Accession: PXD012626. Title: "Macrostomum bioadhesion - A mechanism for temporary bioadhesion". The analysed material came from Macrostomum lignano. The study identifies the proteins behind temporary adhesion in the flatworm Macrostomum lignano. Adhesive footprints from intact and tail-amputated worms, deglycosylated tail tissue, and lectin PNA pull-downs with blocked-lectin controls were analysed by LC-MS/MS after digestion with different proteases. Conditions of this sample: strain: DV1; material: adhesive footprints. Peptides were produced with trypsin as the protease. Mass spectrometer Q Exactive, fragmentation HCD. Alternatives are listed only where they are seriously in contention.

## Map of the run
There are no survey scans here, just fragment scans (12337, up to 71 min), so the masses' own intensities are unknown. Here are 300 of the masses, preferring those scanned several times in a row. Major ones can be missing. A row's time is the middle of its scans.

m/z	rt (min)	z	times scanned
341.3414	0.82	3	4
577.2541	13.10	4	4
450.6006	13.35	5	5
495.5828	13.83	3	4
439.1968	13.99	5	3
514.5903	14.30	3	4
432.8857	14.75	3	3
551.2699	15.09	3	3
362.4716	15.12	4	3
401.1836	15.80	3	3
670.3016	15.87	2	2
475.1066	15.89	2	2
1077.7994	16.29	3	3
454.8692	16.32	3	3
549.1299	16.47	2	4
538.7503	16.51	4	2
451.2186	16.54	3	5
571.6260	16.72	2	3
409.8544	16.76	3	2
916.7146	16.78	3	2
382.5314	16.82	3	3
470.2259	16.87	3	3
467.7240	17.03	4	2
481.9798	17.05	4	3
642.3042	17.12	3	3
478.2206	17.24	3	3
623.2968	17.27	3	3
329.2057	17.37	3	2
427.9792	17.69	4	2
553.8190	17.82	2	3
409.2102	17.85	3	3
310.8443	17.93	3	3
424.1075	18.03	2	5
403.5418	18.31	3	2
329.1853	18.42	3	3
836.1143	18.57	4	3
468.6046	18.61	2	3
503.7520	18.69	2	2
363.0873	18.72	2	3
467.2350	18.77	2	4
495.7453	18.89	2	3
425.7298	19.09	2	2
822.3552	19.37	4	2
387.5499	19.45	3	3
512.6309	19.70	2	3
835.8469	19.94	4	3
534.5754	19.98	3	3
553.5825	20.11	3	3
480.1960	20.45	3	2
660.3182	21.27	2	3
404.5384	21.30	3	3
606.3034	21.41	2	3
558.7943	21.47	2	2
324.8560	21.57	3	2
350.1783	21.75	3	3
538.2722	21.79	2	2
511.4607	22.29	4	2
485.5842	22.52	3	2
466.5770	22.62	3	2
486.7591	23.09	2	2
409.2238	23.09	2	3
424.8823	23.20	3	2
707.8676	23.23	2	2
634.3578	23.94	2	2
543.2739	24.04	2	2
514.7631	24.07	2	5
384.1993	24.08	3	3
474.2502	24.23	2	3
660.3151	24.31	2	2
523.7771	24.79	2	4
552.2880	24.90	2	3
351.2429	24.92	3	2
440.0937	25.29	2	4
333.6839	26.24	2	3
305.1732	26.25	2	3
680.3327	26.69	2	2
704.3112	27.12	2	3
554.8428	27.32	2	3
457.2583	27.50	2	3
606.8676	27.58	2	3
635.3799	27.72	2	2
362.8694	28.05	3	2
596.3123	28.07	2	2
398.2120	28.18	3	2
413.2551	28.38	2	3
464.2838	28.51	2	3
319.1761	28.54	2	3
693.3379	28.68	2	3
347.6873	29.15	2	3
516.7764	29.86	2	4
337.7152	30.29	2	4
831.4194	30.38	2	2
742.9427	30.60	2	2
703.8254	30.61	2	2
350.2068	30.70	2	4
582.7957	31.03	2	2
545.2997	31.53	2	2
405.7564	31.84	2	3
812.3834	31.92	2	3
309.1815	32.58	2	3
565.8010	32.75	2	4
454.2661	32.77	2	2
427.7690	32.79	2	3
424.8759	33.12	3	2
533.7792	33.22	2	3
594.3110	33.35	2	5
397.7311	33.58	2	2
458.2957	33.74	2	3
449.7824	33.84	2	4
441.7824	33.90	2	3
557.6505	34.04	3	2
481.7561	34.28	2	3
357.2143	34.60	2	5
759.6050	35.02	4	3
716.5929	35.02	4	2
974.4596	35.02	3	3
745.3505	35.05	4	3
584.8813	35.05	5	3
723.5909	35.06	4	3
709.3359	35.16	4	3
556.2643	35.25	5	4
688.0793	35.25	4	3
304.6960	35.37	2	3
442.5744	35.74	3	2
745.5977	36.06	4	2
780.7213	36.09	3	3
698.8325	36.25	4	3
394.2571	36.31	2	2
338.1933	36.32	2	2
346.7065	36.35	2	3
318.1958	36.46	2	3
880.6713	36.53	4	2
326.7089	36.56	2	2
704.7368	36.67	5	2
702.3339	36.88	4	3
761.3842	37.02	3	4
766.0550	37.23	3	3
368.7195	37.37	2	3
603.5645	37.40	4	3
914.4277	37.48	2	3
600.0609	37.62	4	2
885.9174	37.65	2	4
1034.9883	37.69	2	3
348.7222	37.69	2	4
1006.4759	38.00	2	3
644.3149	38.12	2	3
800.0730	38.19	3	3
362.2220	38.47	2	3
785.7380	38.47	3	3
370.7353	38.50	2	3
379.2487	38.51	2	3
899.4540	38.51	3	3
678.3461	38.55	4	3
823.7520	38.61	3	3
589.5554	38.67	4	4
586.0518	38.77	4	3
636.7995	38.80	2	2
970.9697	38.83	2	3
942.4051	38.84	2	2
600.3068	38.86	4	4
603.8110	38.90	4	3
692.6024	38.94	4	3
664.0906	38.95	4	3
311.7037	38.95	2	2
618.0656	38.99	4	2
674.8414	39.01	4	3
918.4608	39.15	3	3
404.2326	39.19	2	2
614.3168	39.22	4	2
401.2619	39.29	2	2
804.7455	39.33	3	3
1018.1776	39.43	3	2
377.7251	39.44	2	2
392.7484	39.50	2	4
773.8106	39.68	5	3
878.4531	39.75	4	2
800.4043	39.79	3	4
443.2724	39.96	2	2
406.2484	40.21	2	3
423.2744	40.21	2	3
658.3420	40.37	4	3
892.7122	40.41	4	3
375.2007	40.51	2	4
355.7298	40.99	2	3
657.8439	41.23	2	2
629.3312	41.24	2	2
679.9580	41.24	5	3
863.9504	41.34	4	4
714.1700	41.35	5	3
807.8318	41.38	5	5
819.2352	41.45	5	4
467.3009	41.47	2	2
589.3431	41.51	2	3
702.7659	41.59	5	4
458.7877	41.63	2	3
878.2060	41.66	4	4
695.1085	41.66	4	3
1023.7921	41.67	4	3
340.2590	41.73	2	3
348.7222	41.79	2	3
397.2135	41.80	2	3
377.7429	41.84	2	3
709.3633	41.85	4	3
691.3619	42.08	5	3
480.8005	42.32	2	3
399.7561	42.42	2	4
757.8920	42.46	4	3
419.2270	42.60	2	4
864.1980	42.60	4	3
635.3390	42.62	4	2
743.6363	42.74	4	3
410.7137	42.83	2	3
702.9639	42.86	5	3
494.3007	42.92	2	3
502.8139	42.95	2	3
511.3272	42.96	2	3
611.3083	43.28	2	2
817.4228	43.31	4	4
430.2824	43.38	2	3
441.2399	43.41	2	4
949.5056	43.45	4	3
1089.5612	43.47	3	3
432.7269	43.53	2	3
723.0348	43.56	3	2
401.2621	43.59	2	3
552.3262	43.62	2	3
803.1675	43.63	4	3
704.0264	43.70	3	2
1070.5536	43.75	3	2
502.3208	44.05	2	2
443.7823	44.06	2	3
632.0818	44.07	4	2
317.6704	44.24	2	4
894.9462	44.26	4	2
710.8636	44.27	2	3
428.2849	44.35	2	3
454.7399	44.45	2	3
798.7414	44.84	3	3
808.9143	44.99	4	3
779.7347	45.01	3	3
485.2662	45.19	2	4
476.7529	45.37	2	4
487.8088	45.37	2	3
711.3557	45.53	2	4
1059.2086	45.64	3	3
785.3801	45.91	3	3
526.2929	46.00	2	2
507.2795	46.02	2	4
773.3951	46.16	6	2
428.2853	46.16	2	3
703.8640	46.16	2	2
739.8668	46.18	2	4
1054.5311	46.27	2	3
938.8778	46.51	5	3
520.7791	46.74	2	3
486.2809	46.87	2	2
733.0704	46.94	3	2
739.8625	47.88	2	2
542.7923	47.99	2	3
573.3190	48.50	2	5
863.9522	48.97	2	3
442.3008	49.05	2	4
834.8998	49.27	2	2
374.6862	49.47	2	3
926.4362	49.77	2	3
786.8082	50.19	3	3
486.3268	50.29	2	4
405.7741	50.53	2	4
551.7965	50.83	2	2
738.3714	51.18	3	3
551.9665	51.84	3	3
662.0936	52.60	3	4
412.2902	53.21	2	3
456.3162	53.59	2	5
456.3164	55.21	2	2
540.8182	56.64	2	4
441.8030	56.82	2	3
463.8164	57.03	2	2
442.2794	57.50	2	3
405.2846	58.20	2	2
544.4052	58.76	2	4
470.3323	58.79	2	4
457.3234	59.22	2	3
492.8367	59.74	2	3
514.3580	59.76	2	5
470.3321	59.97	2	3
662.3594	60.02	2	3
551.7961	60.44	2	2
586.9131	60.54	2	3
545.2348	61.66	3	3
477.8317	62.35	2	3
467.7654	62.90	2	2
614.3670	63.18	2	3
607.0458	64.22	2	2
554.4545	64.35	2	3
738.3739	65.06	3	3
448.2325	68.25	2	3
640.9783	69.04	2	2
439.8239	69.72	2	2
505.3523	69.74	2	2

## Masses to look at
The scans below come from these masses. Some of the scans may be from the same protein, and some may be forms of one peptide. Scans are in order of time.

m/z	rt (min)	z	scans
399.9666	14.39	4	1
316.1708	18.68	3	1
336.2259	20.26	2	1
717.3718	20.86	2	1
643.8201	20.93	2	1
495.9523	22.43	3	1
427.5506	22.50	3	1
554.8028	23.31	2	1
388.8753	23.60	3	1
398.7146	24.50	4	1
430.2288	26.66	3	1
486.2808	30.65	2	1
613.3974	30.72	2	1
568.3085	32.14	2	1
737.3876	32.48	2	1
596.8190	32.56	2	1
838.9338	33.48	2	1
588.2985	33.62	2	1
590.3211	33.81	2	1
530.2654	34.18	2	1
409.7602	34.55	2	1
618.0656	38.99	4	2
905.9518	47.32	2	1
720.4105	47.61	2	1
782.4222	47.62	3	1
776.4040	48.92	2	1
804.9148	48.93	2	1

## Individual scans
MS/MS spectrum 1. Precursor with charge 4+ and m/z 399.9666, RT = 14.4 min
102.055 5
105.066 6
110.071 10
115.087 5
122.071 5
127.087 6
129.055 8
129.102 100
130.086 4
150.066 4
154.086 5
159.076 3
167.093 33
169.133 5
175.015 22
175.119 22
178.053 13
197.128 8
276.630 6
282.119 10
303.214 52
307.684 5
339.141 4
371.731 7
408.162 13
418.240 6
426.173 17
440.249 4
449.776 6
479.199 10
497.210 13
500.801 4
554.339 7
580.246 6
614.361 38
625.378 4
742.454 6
Assignments:
- 303.214: y2
- 614.361: y5
- 167.093: a1
- 175.119: y1
- 426.173: b4
- 408.162: b4-H2O
- 497.210: b5
- 282.119: b2
- 479.199: b5-H2O
- 110.071: immonium H
- 197.128: int PV
- 371.731: y6 2+
- 580.246: b6-H2O
- 449.776: y8 2+
- 742.454: y6
- 418.240: y3
- 169.133: int PV-CO
- 307.684: y5 2+
- 440.249: int KPVD
- 339.141: b3
- 159.076: int SA
Likeliest peptide: [Carbamidomethyl]-HSGSATTGVKPVDKR, probability 40% or H[Carbamidomethyl]SGSATTGVKPVDKR, probability 30% or anything else, probability 30%
From: Hyaluronan/mRNA-binding protein domain-containing protein (BOX15_Mlig000508g3, A0A267FZQ0), if the peptide is right

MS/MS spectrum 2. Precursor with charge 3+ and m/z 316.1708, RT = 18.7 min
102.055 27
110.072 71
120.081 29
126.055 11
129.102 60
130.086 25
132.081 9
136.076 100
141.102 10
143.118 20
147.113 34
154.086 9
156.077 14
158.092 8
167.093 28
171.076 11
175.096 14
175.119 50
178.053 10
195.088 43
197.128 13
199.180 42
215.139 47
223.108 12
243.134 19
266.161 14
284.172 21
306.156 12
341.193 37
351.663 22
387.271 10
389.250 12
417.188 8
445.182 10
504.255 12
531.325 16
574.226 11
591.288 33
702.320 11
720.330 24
Assignments:
- 136.076: immonium Y
- 110.072: immonium H
- 129.102: y1-H2O
- 215.139: int IE-CO
- 195.088: int GH
- 199.180: a2
- 341.193: y3
- 147.113: y1
- 591.288: y5
- 167.093: int GH-CO
- 102.055: immonium E
- 130.086: y1-NH3
- 720.330: y6
- 351.663: y6-H2O 2+
- 284.172: y2
- 243.134: int IE
- 266.161: y2-H2O
- 504.255: y4
- 702.320: y6-H2O
- 445.182: int SYGH
Likeliest peptide: IIESYGHK, probability 99%
From: Large ribosomal subunit protein uL13 (A0A1I8IJI0)

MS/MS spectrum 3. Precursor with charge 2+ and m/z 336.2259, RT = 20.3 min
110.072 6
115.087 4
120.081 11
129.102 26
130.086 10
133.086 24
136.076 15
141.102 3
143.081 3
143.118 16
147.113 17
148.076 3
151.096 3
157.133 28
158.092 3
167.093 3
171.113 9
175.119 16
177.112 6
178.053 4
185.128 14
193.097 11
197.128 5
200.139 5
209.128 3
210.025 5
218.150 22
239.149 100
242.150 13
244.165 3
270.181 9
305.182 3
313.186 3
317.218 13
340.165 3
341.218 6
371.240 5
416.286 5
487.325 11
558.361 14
Assignments:
- 157.133: a2
- 129.102: y1-H2O
- 218.150: y2
- 147.113: y1
- 558.361: y6
- 185.128: b2
- 242.150: int AAV
- 317.218: y3
- 487.325: y5
- 130.086: y1-NH3
- 270.181: int AVV
- 341.218: int AAVV
- 200.139: y2-H2O
- 416.286: y4
- 244.165: y5 2+
Likeliest peptide: LAAVVAK, probability 95%
From: Large ribosomal subunit protein uL13 (A0A1I8IJI0)

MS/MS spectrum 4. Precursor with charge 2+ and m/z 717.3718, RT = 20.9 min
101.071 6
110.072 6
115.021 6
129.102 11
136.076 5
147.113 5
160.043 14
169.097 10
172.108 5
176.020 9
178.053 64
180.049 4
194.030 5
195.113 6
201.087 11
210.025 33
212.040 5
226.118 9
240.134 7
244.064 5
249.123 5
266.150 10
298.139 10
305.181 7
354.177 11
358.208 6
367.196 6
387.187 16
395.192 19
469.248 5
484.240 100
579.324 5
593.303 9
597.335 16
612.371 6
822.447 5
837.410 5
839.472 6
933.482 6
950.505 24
Assignments:
- 484.240: y5
- 950.505: b9
- 395.192: int PPAE
- 597.335: b6
- 387.187: y4
- 354.177: int PQQ
- 201.087: y2-H2O
- 298.139: int PAE
- 266.150: int PPA
- 593.303: int PAAPQQ
- 240.134: int PAA
- 358.208: b3
- 101.071: immonium Q
- 933.482: b9-NH3
- 579.324: b6-H2O
- 822.447: b8
- 837.410: y8
Likeliest peptide: KTQPAAPQQPPAEA, probability 90%
From: Plectin/eS10 N-terminal domain-containing protein (BOX15_Mlig022851g5, A0A267EKI7)

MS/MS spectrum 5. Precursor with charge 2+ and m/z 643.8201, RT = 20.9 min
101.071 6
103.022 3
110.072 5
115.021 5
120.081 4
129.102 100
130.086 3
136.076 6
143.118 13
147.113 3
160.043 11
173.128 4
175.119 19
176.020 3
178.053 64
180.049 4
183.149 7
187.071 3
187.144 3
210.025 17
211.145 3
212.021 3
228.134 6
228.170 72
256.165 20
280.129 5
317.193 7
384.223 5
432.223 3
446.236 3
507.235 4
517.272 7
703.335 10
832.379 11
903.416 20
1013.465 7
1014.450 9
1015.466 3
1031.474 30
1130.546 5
Assignments:
- 129.102: a1
- 228.170: a2
- 1031.474: y10
- 903.416: y9
- 256.165: b2
- 175.119: y1
- 832.379: y8
- 703.335: y7
- 1014.450: y10-NH3
- 1013.465: y10-H2O
- 517.272: y5
- 317.193: y3
- 101.071: immonium Q
- 228.134: int VQ
- 1130.546: y11
- 384.223: b3
- 507.235: y10-H2O 2+
- 446.236: y4
- 187.071: int EG
Likeliest peptide: [Carbamidomethyl]-VVQAEGEAEAAR, probability 85% or anything else, probability 15%
From: Prohibitin (A0A1I8IBA9)

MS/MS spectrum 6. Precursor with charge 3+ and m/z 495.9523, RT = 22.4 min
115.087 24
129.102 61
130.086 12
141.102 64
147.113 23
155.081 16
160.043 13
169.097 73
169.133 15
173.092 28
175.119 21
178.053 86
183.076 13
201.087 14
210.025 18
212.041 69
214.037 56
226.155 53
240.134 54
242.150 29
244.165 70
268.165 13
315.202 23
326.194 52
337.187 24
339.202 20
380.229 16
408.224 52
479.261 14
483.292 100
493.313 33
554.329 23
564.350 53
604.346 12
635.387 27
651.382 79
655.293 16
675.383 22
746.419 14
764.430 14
Assignments:
- 483.292: y5
- 651.382: y7
- 169.097: int AP
- 244.165: y2
- 141.102: int AP-CO
- 129.102: y1-H2O
- 240.134: int AAP
- 226.155: y2-H2O
- 564.350: int PKPVAA
- 326.194: y7 2+
- 408.224: b4-H2O
- 493.313: int PKPVA
- 242.150: y5 2+
- 173.092: a2
- 337.187: int APAP
- 554.329: y6
- 315.202: y3
- 147.113: y1
- 675.383: b7-H2O
- 339.202: int PVAA
- 746.419: b8-H2O
- 764.430: b8
- 201.087: b2
- 183.076: b2-H2O
- 268.165: int PVA
- 130.086: y1-NH3
- 604.346: b6-H2O
Likeliest peptide: EAPKPVAAAPAPAAPK, probability 99%
From: a variant or close relative of H15 domain-containing protein (BOX15_Mlig032874g3, A0A267FX60)

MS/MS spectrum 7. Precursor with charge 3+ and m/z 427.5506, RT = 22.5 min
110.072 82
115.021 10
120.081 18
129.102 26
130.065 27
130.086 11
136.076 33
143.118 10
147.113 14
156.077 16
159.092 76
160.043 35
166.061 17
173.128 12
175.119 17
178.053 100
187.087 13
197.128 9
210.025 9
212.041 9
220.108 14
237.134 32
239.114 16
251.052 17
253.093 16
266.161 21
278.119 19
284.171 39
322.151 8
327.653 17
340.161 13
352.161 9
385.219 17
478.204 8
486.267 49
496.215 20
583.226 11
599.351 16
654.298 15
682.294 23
Assignments:
- 110.072: immonium H
- 159.092: immonium W
- 486.267: y4
- 284.171: y2
- 237.134: b2
- 129.102: y1-H2O
- 682.294: b6
- 266.161: y2-H2O
- 496.215: b5
- 385.219: y3
- 599.351: y5
- 239.114: int TH
- 253.093: int HD
- 654.298: a6
- 147.113: y1
- 340.161: int TTH
- 130.086: y1-NH3
- 352.161: b3
- 322.151: int TTH-H2O
- 478.204: b5-H2O
Likeliest peptide: VHDSGWITTHK, probability 99%
From: VWFA domain-containing protein (A0A1I8G8D6)

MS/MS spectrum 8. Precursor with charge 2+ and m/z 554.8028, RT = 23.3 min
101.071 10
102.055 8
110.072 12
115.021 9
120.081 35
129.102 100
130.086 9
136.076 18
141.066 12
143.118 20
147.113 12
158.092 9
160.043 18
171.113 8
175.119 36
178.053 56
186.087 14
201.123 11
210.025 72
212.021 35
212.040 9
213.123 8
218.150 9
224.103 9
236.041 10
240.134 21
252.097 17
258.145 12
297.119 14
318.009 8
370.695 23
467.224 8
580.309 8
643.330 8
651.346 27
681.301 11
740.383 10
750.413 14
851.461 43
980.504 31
Assignments:
- 851.461: y7
- 175.119: y1
- 980.504: y8
- 651.346: y5
- 240.134: b2-H2O
- 136.076: immonium Y
- 750.413: y6
- 258.145: b2
- 158.092: y1-NH3
- 467.224: y3
- 102.055: immonium E
- 580.309: y4
Likeliest peptide: KETVAIYER, probability 99%
From: Plectin/eS10 N-terminal domain-containing protein (BOX15_Mlig022851g5, A0A267EKI7)

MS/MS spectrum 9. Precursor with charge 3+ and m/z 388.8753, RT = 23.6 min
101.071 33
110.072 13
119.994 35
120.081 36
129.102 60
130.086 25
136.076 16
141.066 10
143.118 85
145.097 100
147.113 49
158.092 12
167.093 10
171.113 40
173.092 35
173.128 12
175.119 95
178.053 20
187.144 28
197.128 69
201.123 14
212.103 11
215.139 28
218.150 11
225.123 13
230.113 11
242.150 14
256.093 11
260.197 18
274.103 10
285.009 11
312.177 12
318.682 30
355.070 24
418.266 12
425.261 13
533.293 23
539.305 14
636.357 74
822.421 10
Assignments:
- 145.097: a2
- 175.119: y1
- 636.357: y5
- 173.092: b2
- 318.682: y5 2+
- 539.305: y4
- 242.150: int AGL
- 110.072: immonium H
- 425.261: y3
- 312.177: y2
- 158.092: y1-NH3
- 212.103: b3-H2O
- 230.113: b3
- 822.421: y7
Likeliest peptide: TAGLADPNLHR, probability 99%
From: Bleomycin hydrolase (A0A1I8G844)

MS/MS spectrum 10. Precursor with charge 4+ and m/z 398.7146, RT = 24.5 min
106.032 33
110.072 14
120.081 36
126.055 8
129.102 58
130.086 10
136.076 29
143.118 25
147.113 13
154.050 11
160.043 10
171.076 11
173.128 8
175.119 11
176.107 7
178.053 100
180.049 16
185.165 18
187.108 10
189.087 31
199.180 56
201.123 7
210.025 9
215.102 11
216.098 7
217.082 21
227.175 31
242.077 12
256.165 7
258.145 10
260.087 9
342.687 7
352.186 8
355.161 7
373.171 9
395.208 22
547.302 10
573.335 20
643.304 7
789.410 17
Assignments:
- 120.081: immonium F
- 143.118: a2
- 395.208: b7 2+
- 789.410: b7
- 175.119: y1
- 258.145: a3
- 643.304: b6-H2O
Likeliest peptide: IGDFLDKGLSGGEKR, probability 40% or anything else, probability 60%
From: ABC transporter domain-containing protein (A0A1I8GFM7), if the peptide is right

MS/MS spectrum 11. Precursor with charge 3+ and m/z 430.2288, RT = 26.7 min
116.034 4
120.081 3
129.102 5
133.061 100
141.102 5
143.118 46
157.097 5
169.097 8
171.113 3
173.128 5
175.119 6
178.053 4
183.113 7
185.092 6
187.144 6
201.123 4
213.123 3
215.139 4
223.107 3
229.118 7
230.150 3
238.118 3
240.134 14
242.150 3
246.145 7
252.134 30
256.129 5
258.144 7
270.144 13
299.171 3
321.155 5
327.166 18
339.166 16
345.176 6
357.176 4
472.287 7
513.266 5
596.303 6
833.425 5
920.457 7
Assignments:
- 183.113: b2-H2O
- 920.457: y8
- 175.119: y1
- 173.128: a2
- 833.425: y7
- 201.123: b2
- 120.081: immonium F
Likeliest peptide: LSAPSSSTVHFR, probability 90%
From: VWFA domain-containing protein (A0A1I8G8D6)

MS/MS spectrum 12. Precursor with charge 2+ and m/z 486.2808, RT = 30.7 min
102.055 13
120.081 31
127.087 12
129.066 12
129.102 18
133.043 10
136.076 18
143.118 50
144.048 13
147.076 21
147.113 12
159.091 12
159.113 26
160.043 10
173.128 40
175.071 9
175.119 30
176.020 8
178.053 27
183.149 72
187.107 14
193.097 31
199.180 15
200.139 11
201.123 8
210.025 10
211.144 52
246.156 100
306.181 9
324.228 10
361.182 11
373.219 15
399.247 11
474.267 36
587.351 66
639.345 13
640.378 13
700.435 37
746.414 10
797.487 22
Assignments:
- 246.156: y2
- 587.351: y5
- 700.435: y6
- 474.267: y4
- 175.119: y1
- 797.487: y7
- 147.076: a2
- 399.247: y7 2+
- 361.182: y3
- 324.228: int PLI
- 175.071: b2
Likeliest peptide: SSPLIIDAR, probability 99%
From: Large ribosomal subunit protein uL13 (A0A1I8IJI0)

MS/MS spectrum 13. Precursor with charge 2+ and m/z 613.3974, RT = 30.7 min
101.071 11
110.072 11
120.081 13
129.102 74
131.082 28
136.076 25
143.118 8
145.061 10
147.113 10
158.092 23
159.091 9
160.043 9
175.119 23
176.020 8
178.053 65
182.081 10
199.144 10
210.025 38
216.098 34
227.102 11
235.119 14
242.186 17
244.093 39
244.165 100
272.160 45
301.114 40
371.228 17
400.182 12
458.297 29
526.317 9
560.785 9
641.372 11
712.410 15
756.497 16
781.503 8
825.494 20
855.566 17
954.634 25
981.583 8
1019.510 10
Assignments:
- 244.165: a2
- 129.102: y1-H2O
- 272.160: b2
- 458.297: y4
- 131.082: a1
- 954.634: y9
- 242.186: y2-H2O
- 371.228: b3
- 855.566: y8
- 756.497: y7
- 147.113: y1
Likeliest peptide: [Carbamidomethyl]-TIVVGLKPTIK, probability 50% or anything else, probability 50%
From: VWFA domain-containing protein (A0A1I8G8D6), if the peptide is right

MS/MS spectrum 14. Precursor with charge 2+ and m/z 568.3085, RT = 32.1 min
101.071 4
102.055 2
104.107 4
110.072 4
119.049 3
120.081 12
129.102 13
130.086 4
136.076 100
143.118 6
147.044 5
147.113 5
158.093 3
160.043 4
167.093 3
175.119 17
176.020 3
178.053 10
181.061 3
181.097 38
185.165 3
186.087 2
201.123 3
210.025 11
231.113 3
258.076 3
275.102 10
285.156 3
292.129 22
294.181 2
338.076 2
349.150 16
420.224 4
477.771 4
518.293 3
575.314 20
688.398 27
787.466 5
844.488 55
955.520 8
Assignments:
- 136.076: immonium Y
- 844.488: y8
- 688.398: y6
- 292.129: b2
- 575.314: y5
- 175.119: y1
- 349.150: b3
- 275.102: b2-NH3
- 955.520: y9-NH3
- 787.466: y7
- 477.771: y9-H2O 2+
- 101.071: immonium Q
- 285.156: int QGV
- 518.293: y4
- 158.093: y1-NH3
- 102.055: immonium E
- 186.087: int QG
Likeliest peptide: YQGVIGTLER, probability 99%
From: Large ribosomal subunit protein uL13 (A0A1I8IJI0)

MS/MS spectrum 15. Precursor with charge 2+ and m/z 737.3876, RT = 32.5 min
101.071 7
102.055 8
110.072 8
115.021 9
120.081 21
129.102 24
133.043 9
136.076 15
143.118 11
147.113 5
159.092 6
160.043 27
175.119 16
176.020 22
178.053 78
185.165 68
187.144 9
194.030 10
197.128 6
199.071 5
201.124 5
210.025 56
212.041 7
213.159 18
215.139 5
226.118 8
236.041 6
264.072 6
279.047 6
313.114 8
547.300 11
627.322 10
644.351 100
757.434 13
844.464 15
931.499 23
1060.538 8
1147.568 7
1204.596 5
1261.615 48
Assignments:
- 644.351: y5
- 185.165: a2
- 1261.615: y12
- 931.499: y8
- 120.081: immonium F
- 213.159: b2
- 175.119: y1
- 844.464: y7
- 757.434: y6
- 547.300: y4
- 627.322: y5-NH3
- 102.055: immonium E
- 1060.538: y9
- 226.118: int PQ
- 101.071: immonium Q
- 1147.568: y10
- 201.124: int SL
- 1204.596: y11
Likeliest peptide: IVGGSESSLPPQFR, probability 99%
From: Uncharacterized protein (BOX15_Mlig001234g2, A0A267FTS7)

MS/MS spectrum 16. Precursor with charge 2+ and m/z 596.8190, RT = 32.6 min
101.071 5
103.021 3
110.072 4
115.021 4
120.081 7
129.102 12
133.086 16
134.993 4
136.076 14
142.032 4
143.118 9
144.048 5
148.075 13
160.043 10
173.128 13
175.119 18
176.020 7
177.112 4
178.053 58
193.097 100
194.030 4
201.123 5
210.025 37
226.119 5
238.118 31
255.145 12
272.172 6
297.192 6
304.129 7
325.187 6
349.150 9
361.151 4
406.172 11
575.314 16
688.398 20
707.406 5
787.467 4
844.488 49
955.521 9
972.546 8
Against scan 14, this peptide measures about 57.02 Da heavier. Recurring here: scan 14's y1, y5, y6, y7 and y8. Moved by the same mass: scan 14's b2 to 349.150, b3 to 406.172.
Assignments:
- 193.097: a1
- 844.488: y8
- 688.398: y6
- 175.119: y1
- 575.314: y5
- 136.076: immonium Y
- 406.172: b3
- 349.150: b2
- 955.521: y9-NH3
- 972.546: y9
- 101.071: immonium Q
- 787.467: y7
Likeliest peptide: [Carbamidomethyl]-YQGVIGTLER, probability 85% or anything else, probability 15%
From: Large ribosomal subunit protein uL13 (A0A1I8IJI0)

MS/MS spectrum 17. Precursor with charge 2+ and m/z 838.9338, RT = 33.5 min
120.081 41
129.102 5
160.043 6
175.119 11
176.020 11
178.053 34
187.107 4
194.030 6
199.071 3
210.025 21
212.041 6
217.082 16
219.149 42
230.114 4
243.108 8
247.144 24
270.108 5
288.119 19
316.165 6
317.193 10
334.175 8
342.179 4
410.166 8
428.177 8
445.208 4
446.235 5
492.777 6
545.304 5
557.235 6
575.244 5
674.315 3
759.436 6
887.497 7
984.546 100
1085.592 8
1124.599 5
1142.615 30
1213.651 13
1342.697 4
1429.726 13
Assignments:
- 984.546: y10
- 219.149: a2
- 120.081: immonium F
- 1142.615: y12
- 247.144: b2
- 288.119: int SEA
- 217.082: int SE
- 1213.651: y13
- 1429.726: y15
- 175.119: y1
- 317.193: y3
- 334.175: b3
- 1085.592: y11
- 887.497: y9
- 759.436: y7
- 492.777: y10 2+
- 316.165: b3-H2O
- 545.304: y5
- 270.108: int SEA-H2O
- 1124.599: y12-H2O
- 446.235: y4
- 445.208: b4-H2O
- 187.107: int VS
- 230.114: int AGT
- 1342.697: y14
- 199.071: int SE-H2O
- 674.315: b7-H2O
Likeliest peptide: FVSEAGTPGATIVEAAR at M+1, probability 99%
From: Uncharacterized protein (BOX15_Mlig019000g3, A0A267GGR3)

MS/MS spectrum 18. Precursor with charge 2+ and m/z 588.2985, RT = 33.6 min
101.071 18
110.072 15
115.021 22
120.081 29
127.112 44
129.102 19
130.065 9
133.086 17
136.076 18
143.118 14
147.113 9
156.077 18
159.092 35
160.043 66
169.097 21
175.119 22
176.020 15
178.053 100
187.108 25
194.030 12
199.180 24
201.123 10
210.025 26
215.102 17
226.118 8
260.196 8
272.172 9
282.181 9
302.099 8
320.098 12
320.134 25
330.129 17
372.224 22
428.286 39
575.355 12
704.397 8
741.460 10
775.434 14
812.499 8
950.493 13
Assignments:
- 428.286: y4
- 120.081: immonium F
- 187.108: a2
- 129.102: y1-H2O
- 215.102: b2
- 330.129: b3
- 775.434: y7
- 575.355: y5
- 282.181: int PAL
- 147.113: y1
- 704.397: y6
- 302.099: int DDA
- 260.196: y2
Likeliest peptide: VDDAAEFPALK, probability 99%
From: Hyaluronan/mRNA-binding protein domain-containing protein (BOX15_Mlig000508g3, A0A267FZQ0)

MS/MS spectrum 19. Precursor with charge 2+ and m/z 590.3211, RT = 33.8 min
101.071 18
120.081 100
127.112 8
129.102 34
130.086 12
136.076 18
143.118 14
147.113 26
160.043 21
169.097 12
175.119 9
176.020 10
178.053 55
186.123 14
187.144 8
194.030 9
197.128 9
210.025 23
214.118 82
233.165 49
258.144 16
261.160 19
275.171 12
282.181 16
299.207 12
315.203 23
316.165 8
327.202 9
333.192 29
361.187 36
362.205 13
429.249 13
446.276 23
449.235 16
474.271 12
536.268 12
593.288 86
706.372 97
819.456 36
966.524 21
Assignments:
- 120.081: immonium F
- 706.372: y7
- 593.288: y6
- 214.118: b3
- 233.165: int FI-CO
- 819.456: y8
- 361.187: b4
- 129.102: y1-H2O
- 333.192: a4
- 147.113: y1
- 446.276: a5
- 966.524: y9
- 261.160: int FI
- 101.071: immonium Q
- 258.144: y2-NH3
- 449.235: y4
- 186.123: a3
- 362.205: y3
- 536.268: y5
- 474.271: b5
- 275.171: y2
- 130.086: y1-NH3
Likeliest peptide: GGVFILGSSSQK, probability 99%
From: VWFA domain-containing protein (A0A1I8G8D6)

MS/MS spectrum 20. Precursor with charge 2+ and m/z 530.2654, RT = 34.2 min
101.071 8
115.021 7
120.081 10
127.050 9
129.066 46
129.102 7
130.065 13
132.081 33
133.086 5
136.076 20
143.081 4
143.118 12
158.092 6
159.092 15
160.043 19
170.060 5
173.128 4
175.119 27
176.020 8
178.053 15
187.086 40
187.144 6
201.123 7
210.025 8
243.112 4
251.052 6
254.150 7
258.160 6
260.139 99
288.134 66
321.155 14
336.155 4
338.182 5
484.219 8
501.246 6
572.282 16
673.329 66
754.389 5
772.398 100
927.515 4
Assignments:
- 772.398: y6
- 260.139: a2
- 673.329: y5
- 288.134: b2
- 175.119: y1
- 136.076: immonium Y
- 572.282: y4
- 159.092: immonium W
- 321.155: y2-NH3
- 484.219: y3-NH3
- 201.123: int VT
- 501.246: y3
- 158.092: y1-NH3
- 338.182: y2
- 754.389: y6-H2O
- 336.155: int TAY
- 173.128: int VT-CO
Likeliest peptide: TWVTAYYR, probability 99%
From: VWFA domain-containing protein (A0A1I8G8D6)

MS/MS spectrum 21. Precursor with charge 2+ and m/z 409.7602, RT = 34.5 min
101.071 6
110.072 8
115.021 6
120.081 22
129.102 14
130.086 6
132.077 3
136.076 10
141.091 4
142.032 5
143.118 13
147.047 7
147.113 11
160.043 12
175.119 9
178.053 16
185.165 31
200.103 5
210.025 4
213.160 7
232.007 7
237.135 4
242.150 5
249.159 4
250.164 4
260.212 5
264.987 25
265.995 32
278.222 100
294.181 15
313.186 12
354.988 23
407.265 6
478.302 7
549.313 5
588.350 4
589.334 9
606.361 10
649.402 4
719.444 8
Assignments:
- 185.165: a2
- 120.081: immonium F
- 294.181: y2
- 129.102: y1-H2O
- 313.186: int LQA
- 147.113: y1
- 606.361: y5
- 589.334: y5-NH3
- 719.444: y6
- 478.302: y4
- 213.160: b2
- 101.071: immonium Q
- 407.265: y3
- 130.086: y1-NH3
Likeliest peptide: VLQALFK, probability 99%
From: Microtubule-associated protein RP/EB family member 1 (BOX15_Mlig033627g2, A0A267GS60)

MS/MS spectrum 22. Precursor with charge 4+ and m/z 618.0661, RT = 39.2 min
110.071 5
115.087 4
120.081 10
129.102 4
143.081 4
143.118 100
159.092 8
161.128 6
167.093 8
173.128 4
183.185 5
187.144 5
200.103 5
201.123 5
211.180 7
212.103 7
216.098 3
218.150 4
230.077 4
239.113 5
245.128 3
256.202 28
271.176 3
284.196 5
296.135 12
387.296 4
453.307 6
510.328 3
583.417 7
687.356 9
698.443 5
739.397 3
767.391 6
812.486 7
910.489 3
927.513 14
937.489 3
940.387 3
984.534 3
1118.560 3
Assignments: -
Likeliest peptide: unidentified

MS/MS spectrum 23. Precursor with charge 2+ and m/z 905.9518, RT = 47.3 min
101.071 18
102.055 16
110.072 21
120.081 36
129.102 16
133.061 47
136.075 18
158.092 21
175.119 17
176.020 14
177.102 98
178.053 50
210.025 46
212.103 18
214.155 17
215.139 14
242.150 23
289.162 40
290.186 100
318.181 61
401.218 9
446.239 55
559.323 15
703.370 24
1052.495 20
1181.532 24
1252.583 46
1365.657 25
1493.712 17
Assignments:
- 290.186: a2
- 177.102: a1
- 318.181: b2
- 446.239: b3
- 1252.583: y11
- 289.162: y2
- 120.081: immonium F
- 1365.657: y12
- 1181.532: y10
- 703.370: y6
- 242.150: int LQ
- 158.092: y1-NH3
- 1052.495: y9
- 101.071: immonium Q
- 136.075: immonium Y
- 1493.712: y13
- 175.119: y1
- 214.155: int LQ-CO
- 102.055: immonium E
- 559.323: b4
Likeliest peptide: [Carbamidomethyl]-FLQIAEAYDVLSDNR, probability 70% or anything else, probability 30%
From: Uncharacterized protein (BOX15_Mlig016125g1, A0A267F615), if the peptide is right

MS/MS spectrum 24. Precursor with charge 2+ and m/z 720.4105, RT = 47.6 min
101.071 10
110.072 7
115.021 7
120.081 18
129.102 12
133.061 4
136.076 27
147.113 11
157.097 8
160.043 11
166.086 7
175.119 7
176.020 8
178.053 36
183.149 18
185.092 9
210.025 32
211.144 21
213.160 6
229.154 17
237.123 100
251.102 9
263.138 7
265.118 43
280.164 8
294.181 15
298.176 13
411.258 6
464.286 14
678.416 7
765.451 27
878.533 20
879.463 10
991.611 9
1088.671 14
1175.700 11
Assignments:
- 237.123: a2
- 265.118: b2
- 136.076: immonium Y
- 765.451: y7
- 211.144: int PL
- 878.533: y8
- 183.149: int PL-CO
- 120.081: immonium F
- 294.181: y2
- 464.286: y4
- 1088.671: y10
- 298.176: int SPL
- 129.102: y1-H2O
- 1175.700: y11
- 147.113: y1
- 185.092: int SP
- 251.102: int YS
- 991.611: y9
- 157.097: int SP-CO
- 280.164: int SPL-H2O
- 678.416: y6
- 411.258: int SPLL
Likeliest peptide: TYSPLLSTIGIFK, probability 99%
From: SCO-spondin (BOX15_Mlig012146g1, A0A267FV83)

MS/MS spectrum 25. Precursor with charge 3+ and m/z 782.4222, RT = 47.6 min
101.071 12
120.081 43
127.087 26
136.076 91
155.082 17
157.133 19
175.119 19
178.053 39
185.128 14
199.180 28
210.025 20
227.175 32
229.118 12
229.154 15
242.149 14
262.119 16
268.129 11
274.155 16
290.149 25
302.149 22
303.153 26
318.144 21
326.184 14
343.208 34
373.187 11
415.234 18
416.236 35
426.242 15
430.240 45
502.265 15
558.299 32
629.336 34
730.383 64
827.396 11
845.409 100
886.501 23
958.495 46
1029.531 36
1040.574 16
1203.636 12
Assignments:
- 845.409: y8
- 136.076: immonium Y
- 730.383: y7
- 958.495: y9
- 430.240: y4
- 120.081: immonium F
- 1029.531: y10
- 343.208: y3
- 629.336: y6
- 558.299: y5
- 227.175: b2
- 199.180: a2
- 127.087: int PG-CO
- 886.501: b8
- 318.144: int PGY
- 175.119: y1
- 157.133: int LA-CO
- 155.082: int PG
- 262.119: int FN
- 1040.574: b10
- 502.265: int PGYLA
- 326.184: y3-NH3
- 185.128: int LA
- 229.118: int ID
- 1203.636: b11
- 101.071: immonium Q
- 827.396: y8-H2O
Likeliest peptide: LLFNPSTLPGYLAIDTAQSPAR, probability 99%
From: EGF-like domain-containing protein (A0A1I8G6C6)

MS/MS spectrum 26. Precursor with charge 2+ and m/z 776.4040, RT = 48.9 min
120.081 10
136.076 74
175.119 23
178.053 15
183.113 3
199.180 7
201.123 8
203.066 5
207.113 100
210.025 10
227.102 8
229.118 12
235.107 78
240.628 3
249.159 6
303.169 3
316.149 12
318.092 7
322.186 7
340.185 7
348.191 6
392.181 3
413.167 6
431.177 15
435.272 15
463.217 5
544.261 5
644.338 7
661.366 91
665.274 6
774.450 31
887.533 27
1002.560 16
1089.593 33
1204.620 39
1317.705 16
Assignments:
- 207.113: a2
- 661.366: y5
- 235.107: b2
- 136.076: immonium Y
- 1204.620: y10
- 1089.593: y9
- 774.450: y6
- 887.533: y7
- 175.119: y1
- 1002.560: y8
- 1317.705: y11
- 431.177: int IDSD
- 435.272: y3
- 229.118: int ID
- 316.149: int IDS
- 120.081: immonium F
- 227.102: int PE
- 201.123: int ID-CO
- 340.185: int LPE
- 644.338: y5-NH3
- 322.186: y2
- 318.092: int DSD
- 348.191: b3
- 665.274: b6
- 203.066: int DS
- 463.217: b4
- 392.181: int YID
Likeliest peptide: AYIDSDLLPELFR, probability 99%
From: Bleomycin hydrolase (A0A1I8G844)

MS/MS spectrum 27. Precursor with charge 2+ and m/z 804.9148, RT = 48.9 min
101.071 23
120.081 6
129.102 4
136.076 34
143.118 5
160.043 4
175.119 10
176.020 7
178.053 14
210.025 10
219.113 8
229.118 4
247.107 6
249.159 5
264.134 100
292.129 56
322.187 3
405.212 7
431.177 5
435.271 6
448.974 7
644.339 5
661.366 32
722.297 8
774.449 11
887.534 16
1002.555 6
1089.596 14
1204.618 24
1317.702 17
Against scan 26, this peptide measures about 57.02 Da heavier. The peaks in common include that scan's y3, y5, y6, y7, y8, y9, y10 and y11. Shifted by that mass: scan 26's b2 to 292.129, b3 to 405.212, b6 to 722.297.
Assignments:
- 264.134: a2
- 292.129: b2
- 136.076: immonium Y
- 661.366: y5
- 1204.618: y10
- 101.071: a1
- 1317.702: y11
- 887.534: y7
- 1089.596: y9
- 774.449: y6
- 175.119: y1
- 722.297: b6
- 405.212: b3
- 1002.555: y8
- 435.271: y3
- 120.081: immonium F
- 644.339: y5-NH3
- 431.177: int IDSD
- 229.118: int ID
- 322.187: y2
Likeliest peptide: [Carbamidomethyl]-AYIDSDLLPELFR, probability 70% or anything else, probability 30%
From: Bleomycin hydrolase (A0A1I8G844), if the peptide is right

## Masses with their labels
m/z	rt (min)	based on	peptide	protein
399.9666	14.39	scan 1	[Carbamidomethyl]-HSGSATTGVKPVDKR (only a guess)	Hyaluronan/mRNA-binding protein domain-containing protein (A0A267FZQ0), if the peptide is right
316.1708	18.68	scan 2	IIESYGHK	Large ribosomal subunit protein uL13 (A0A1I8IJI0)
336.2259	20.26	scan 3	LAAVVAK	Large ribosomal subunit protein uL13 (A0A1I8IJI0)
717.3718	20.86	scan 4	KTQPAAPQQPPAEA	Plectin/eS10 N-terminal domain-containing protein (A0A267EKI7)
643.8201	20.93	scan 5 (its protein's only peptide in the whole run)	[Carbamidomethyl]-VVQAEGEAEAAR	Prohibitin (A0A1I8IBA9) (rests on one peptide)
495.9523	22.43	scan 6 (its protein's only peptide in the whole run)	EAPKPVAAAPAPAAPK	a variant or close relative of H15 domain-containing protein (A0A267FX60) (rests on one peptide)
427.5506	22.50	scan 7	VHDSGWITTHK	VWFA domain-containing protein (A0A1I8G8D6)
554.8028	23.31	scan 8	KETVAIYER	Plectin/eS10 N-terminal domain-containing protein (A0A267EKI7)
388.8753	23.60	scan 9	TAGLADPNLHR	Bleomycin hydrolase (A0A1I8G844)
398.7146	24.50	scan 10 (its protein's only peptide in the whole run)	IGDFLDKGLSGGEKR (only a guess)	ABC transporter domain-containing protein (A0A1I8GFM7), if the peptide is right (rests on one peptide)
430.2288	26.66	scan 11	LSAPSSSTVHFR	VWFA domain-containing protein (A0A1I8G8D6)
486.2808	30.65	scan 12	SSPLIIDAR	Large ribosomal subunit protein uL13 (A0A1I8IJI0)
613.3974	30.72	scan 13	[Carbamidomethyl]-TIVVGLKPTIK (uncertain)	VWFA domain-containing protein (A0A1I8G8D6), if the peptide is right
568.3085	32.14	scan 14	YQGVIGTLER	Large ribosomal subunit protein uL13 (A0A1I8IJI0)
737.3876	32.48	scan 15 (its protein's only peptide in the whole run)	IVGGSESSLPPQFR	Uncharacterized protein (A0A267FTS7) (rests on one peptide)
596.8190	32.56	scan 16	[Carbamidomethyl]-YQGVIGTLER	Large ribosomal subunit protein uL13 (A0A1I8IJI0)
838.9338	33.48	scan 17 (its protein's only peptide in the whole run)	FVSEAGTPGATIVEAAR at M+1	Uncharacterized protein (A0A267GGR3) (rests on one peptide)
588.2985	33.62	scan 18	VDDAAEFPALK	Hyaluronan/mRNA-binding protein domain-containing protein (A0A267FZQ0)
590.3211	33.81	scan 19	GGVFILGSSSQK	VWFA domain-containing protein (A0A1I8G8D6)
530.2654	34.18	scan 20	TWVTAYYR	VWFA domain-containing protein (A0A1I8G8D6)
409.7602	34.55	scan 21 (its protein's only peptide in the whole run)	VLQALFK	Microtubule-associated protein RP/EB family member 1 (A0A267GS60) (rests on one peptide)
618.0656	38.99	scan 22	unlabelled	-
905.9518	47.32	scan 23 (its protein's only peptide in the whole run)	[Carbamidomethyl]-FLQIAEAYDVLSDNR (uncertain)	Uncharacterized protein (A0A267F615), if the peptide is right (rests on one peptide)
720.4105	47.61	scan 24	TYSPLLSTIGIFK	SCO-spondin (A0A267FV83)
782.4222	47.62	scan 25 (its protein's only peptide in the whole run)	LLFNPSTLPGYLAIDTAQSPAR	EGF-like domain-containing protein (A0A1I8G6C6) (rests on one peptide)
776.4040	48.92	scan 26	AYIDSDLLPELFR	Bleomycin hydrolase (A0A1I8G844)
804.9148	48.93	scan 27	[Carbamidomethyl]-AYIDSDLLPELFR (uncertain)	Bleomycin hydrolase (A0A1I8G844), if the peptide is right

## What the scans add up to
- Scans 2, 3, 12, 14 and 16: 4 peptides of Large ribosomal subunit protein uL13 (A0A1I8IJI0). These scans cover residues 185-193, 200-206, 325-334 and 371-378 of its 378 residues.
- Scans 4 and 8: 2 peptides of Plectin/eS10 N-terminal domain-containing protein (BOX15_Mlig022851g5, A0A267EKI7). These scans cover residues 11-19 and 142-155 of its 155 residues.
- Scans 7, 11, 19 and 20: 4 peptides of VWFA domain-containing protein (A0A1I8G8D6). These scans cover residues 4050-4061, 4081-4092, 4443-4450 and 4728-4738 of its 6131 residues. Scan 13 may belong here too.
- Scans 9 and 26: 2 peptides of Bleomycin hydrolase (A0A1I8G844). These scans cover residues 226-238 and 369-379 of its 489 residues. Scan 27 may belong here too.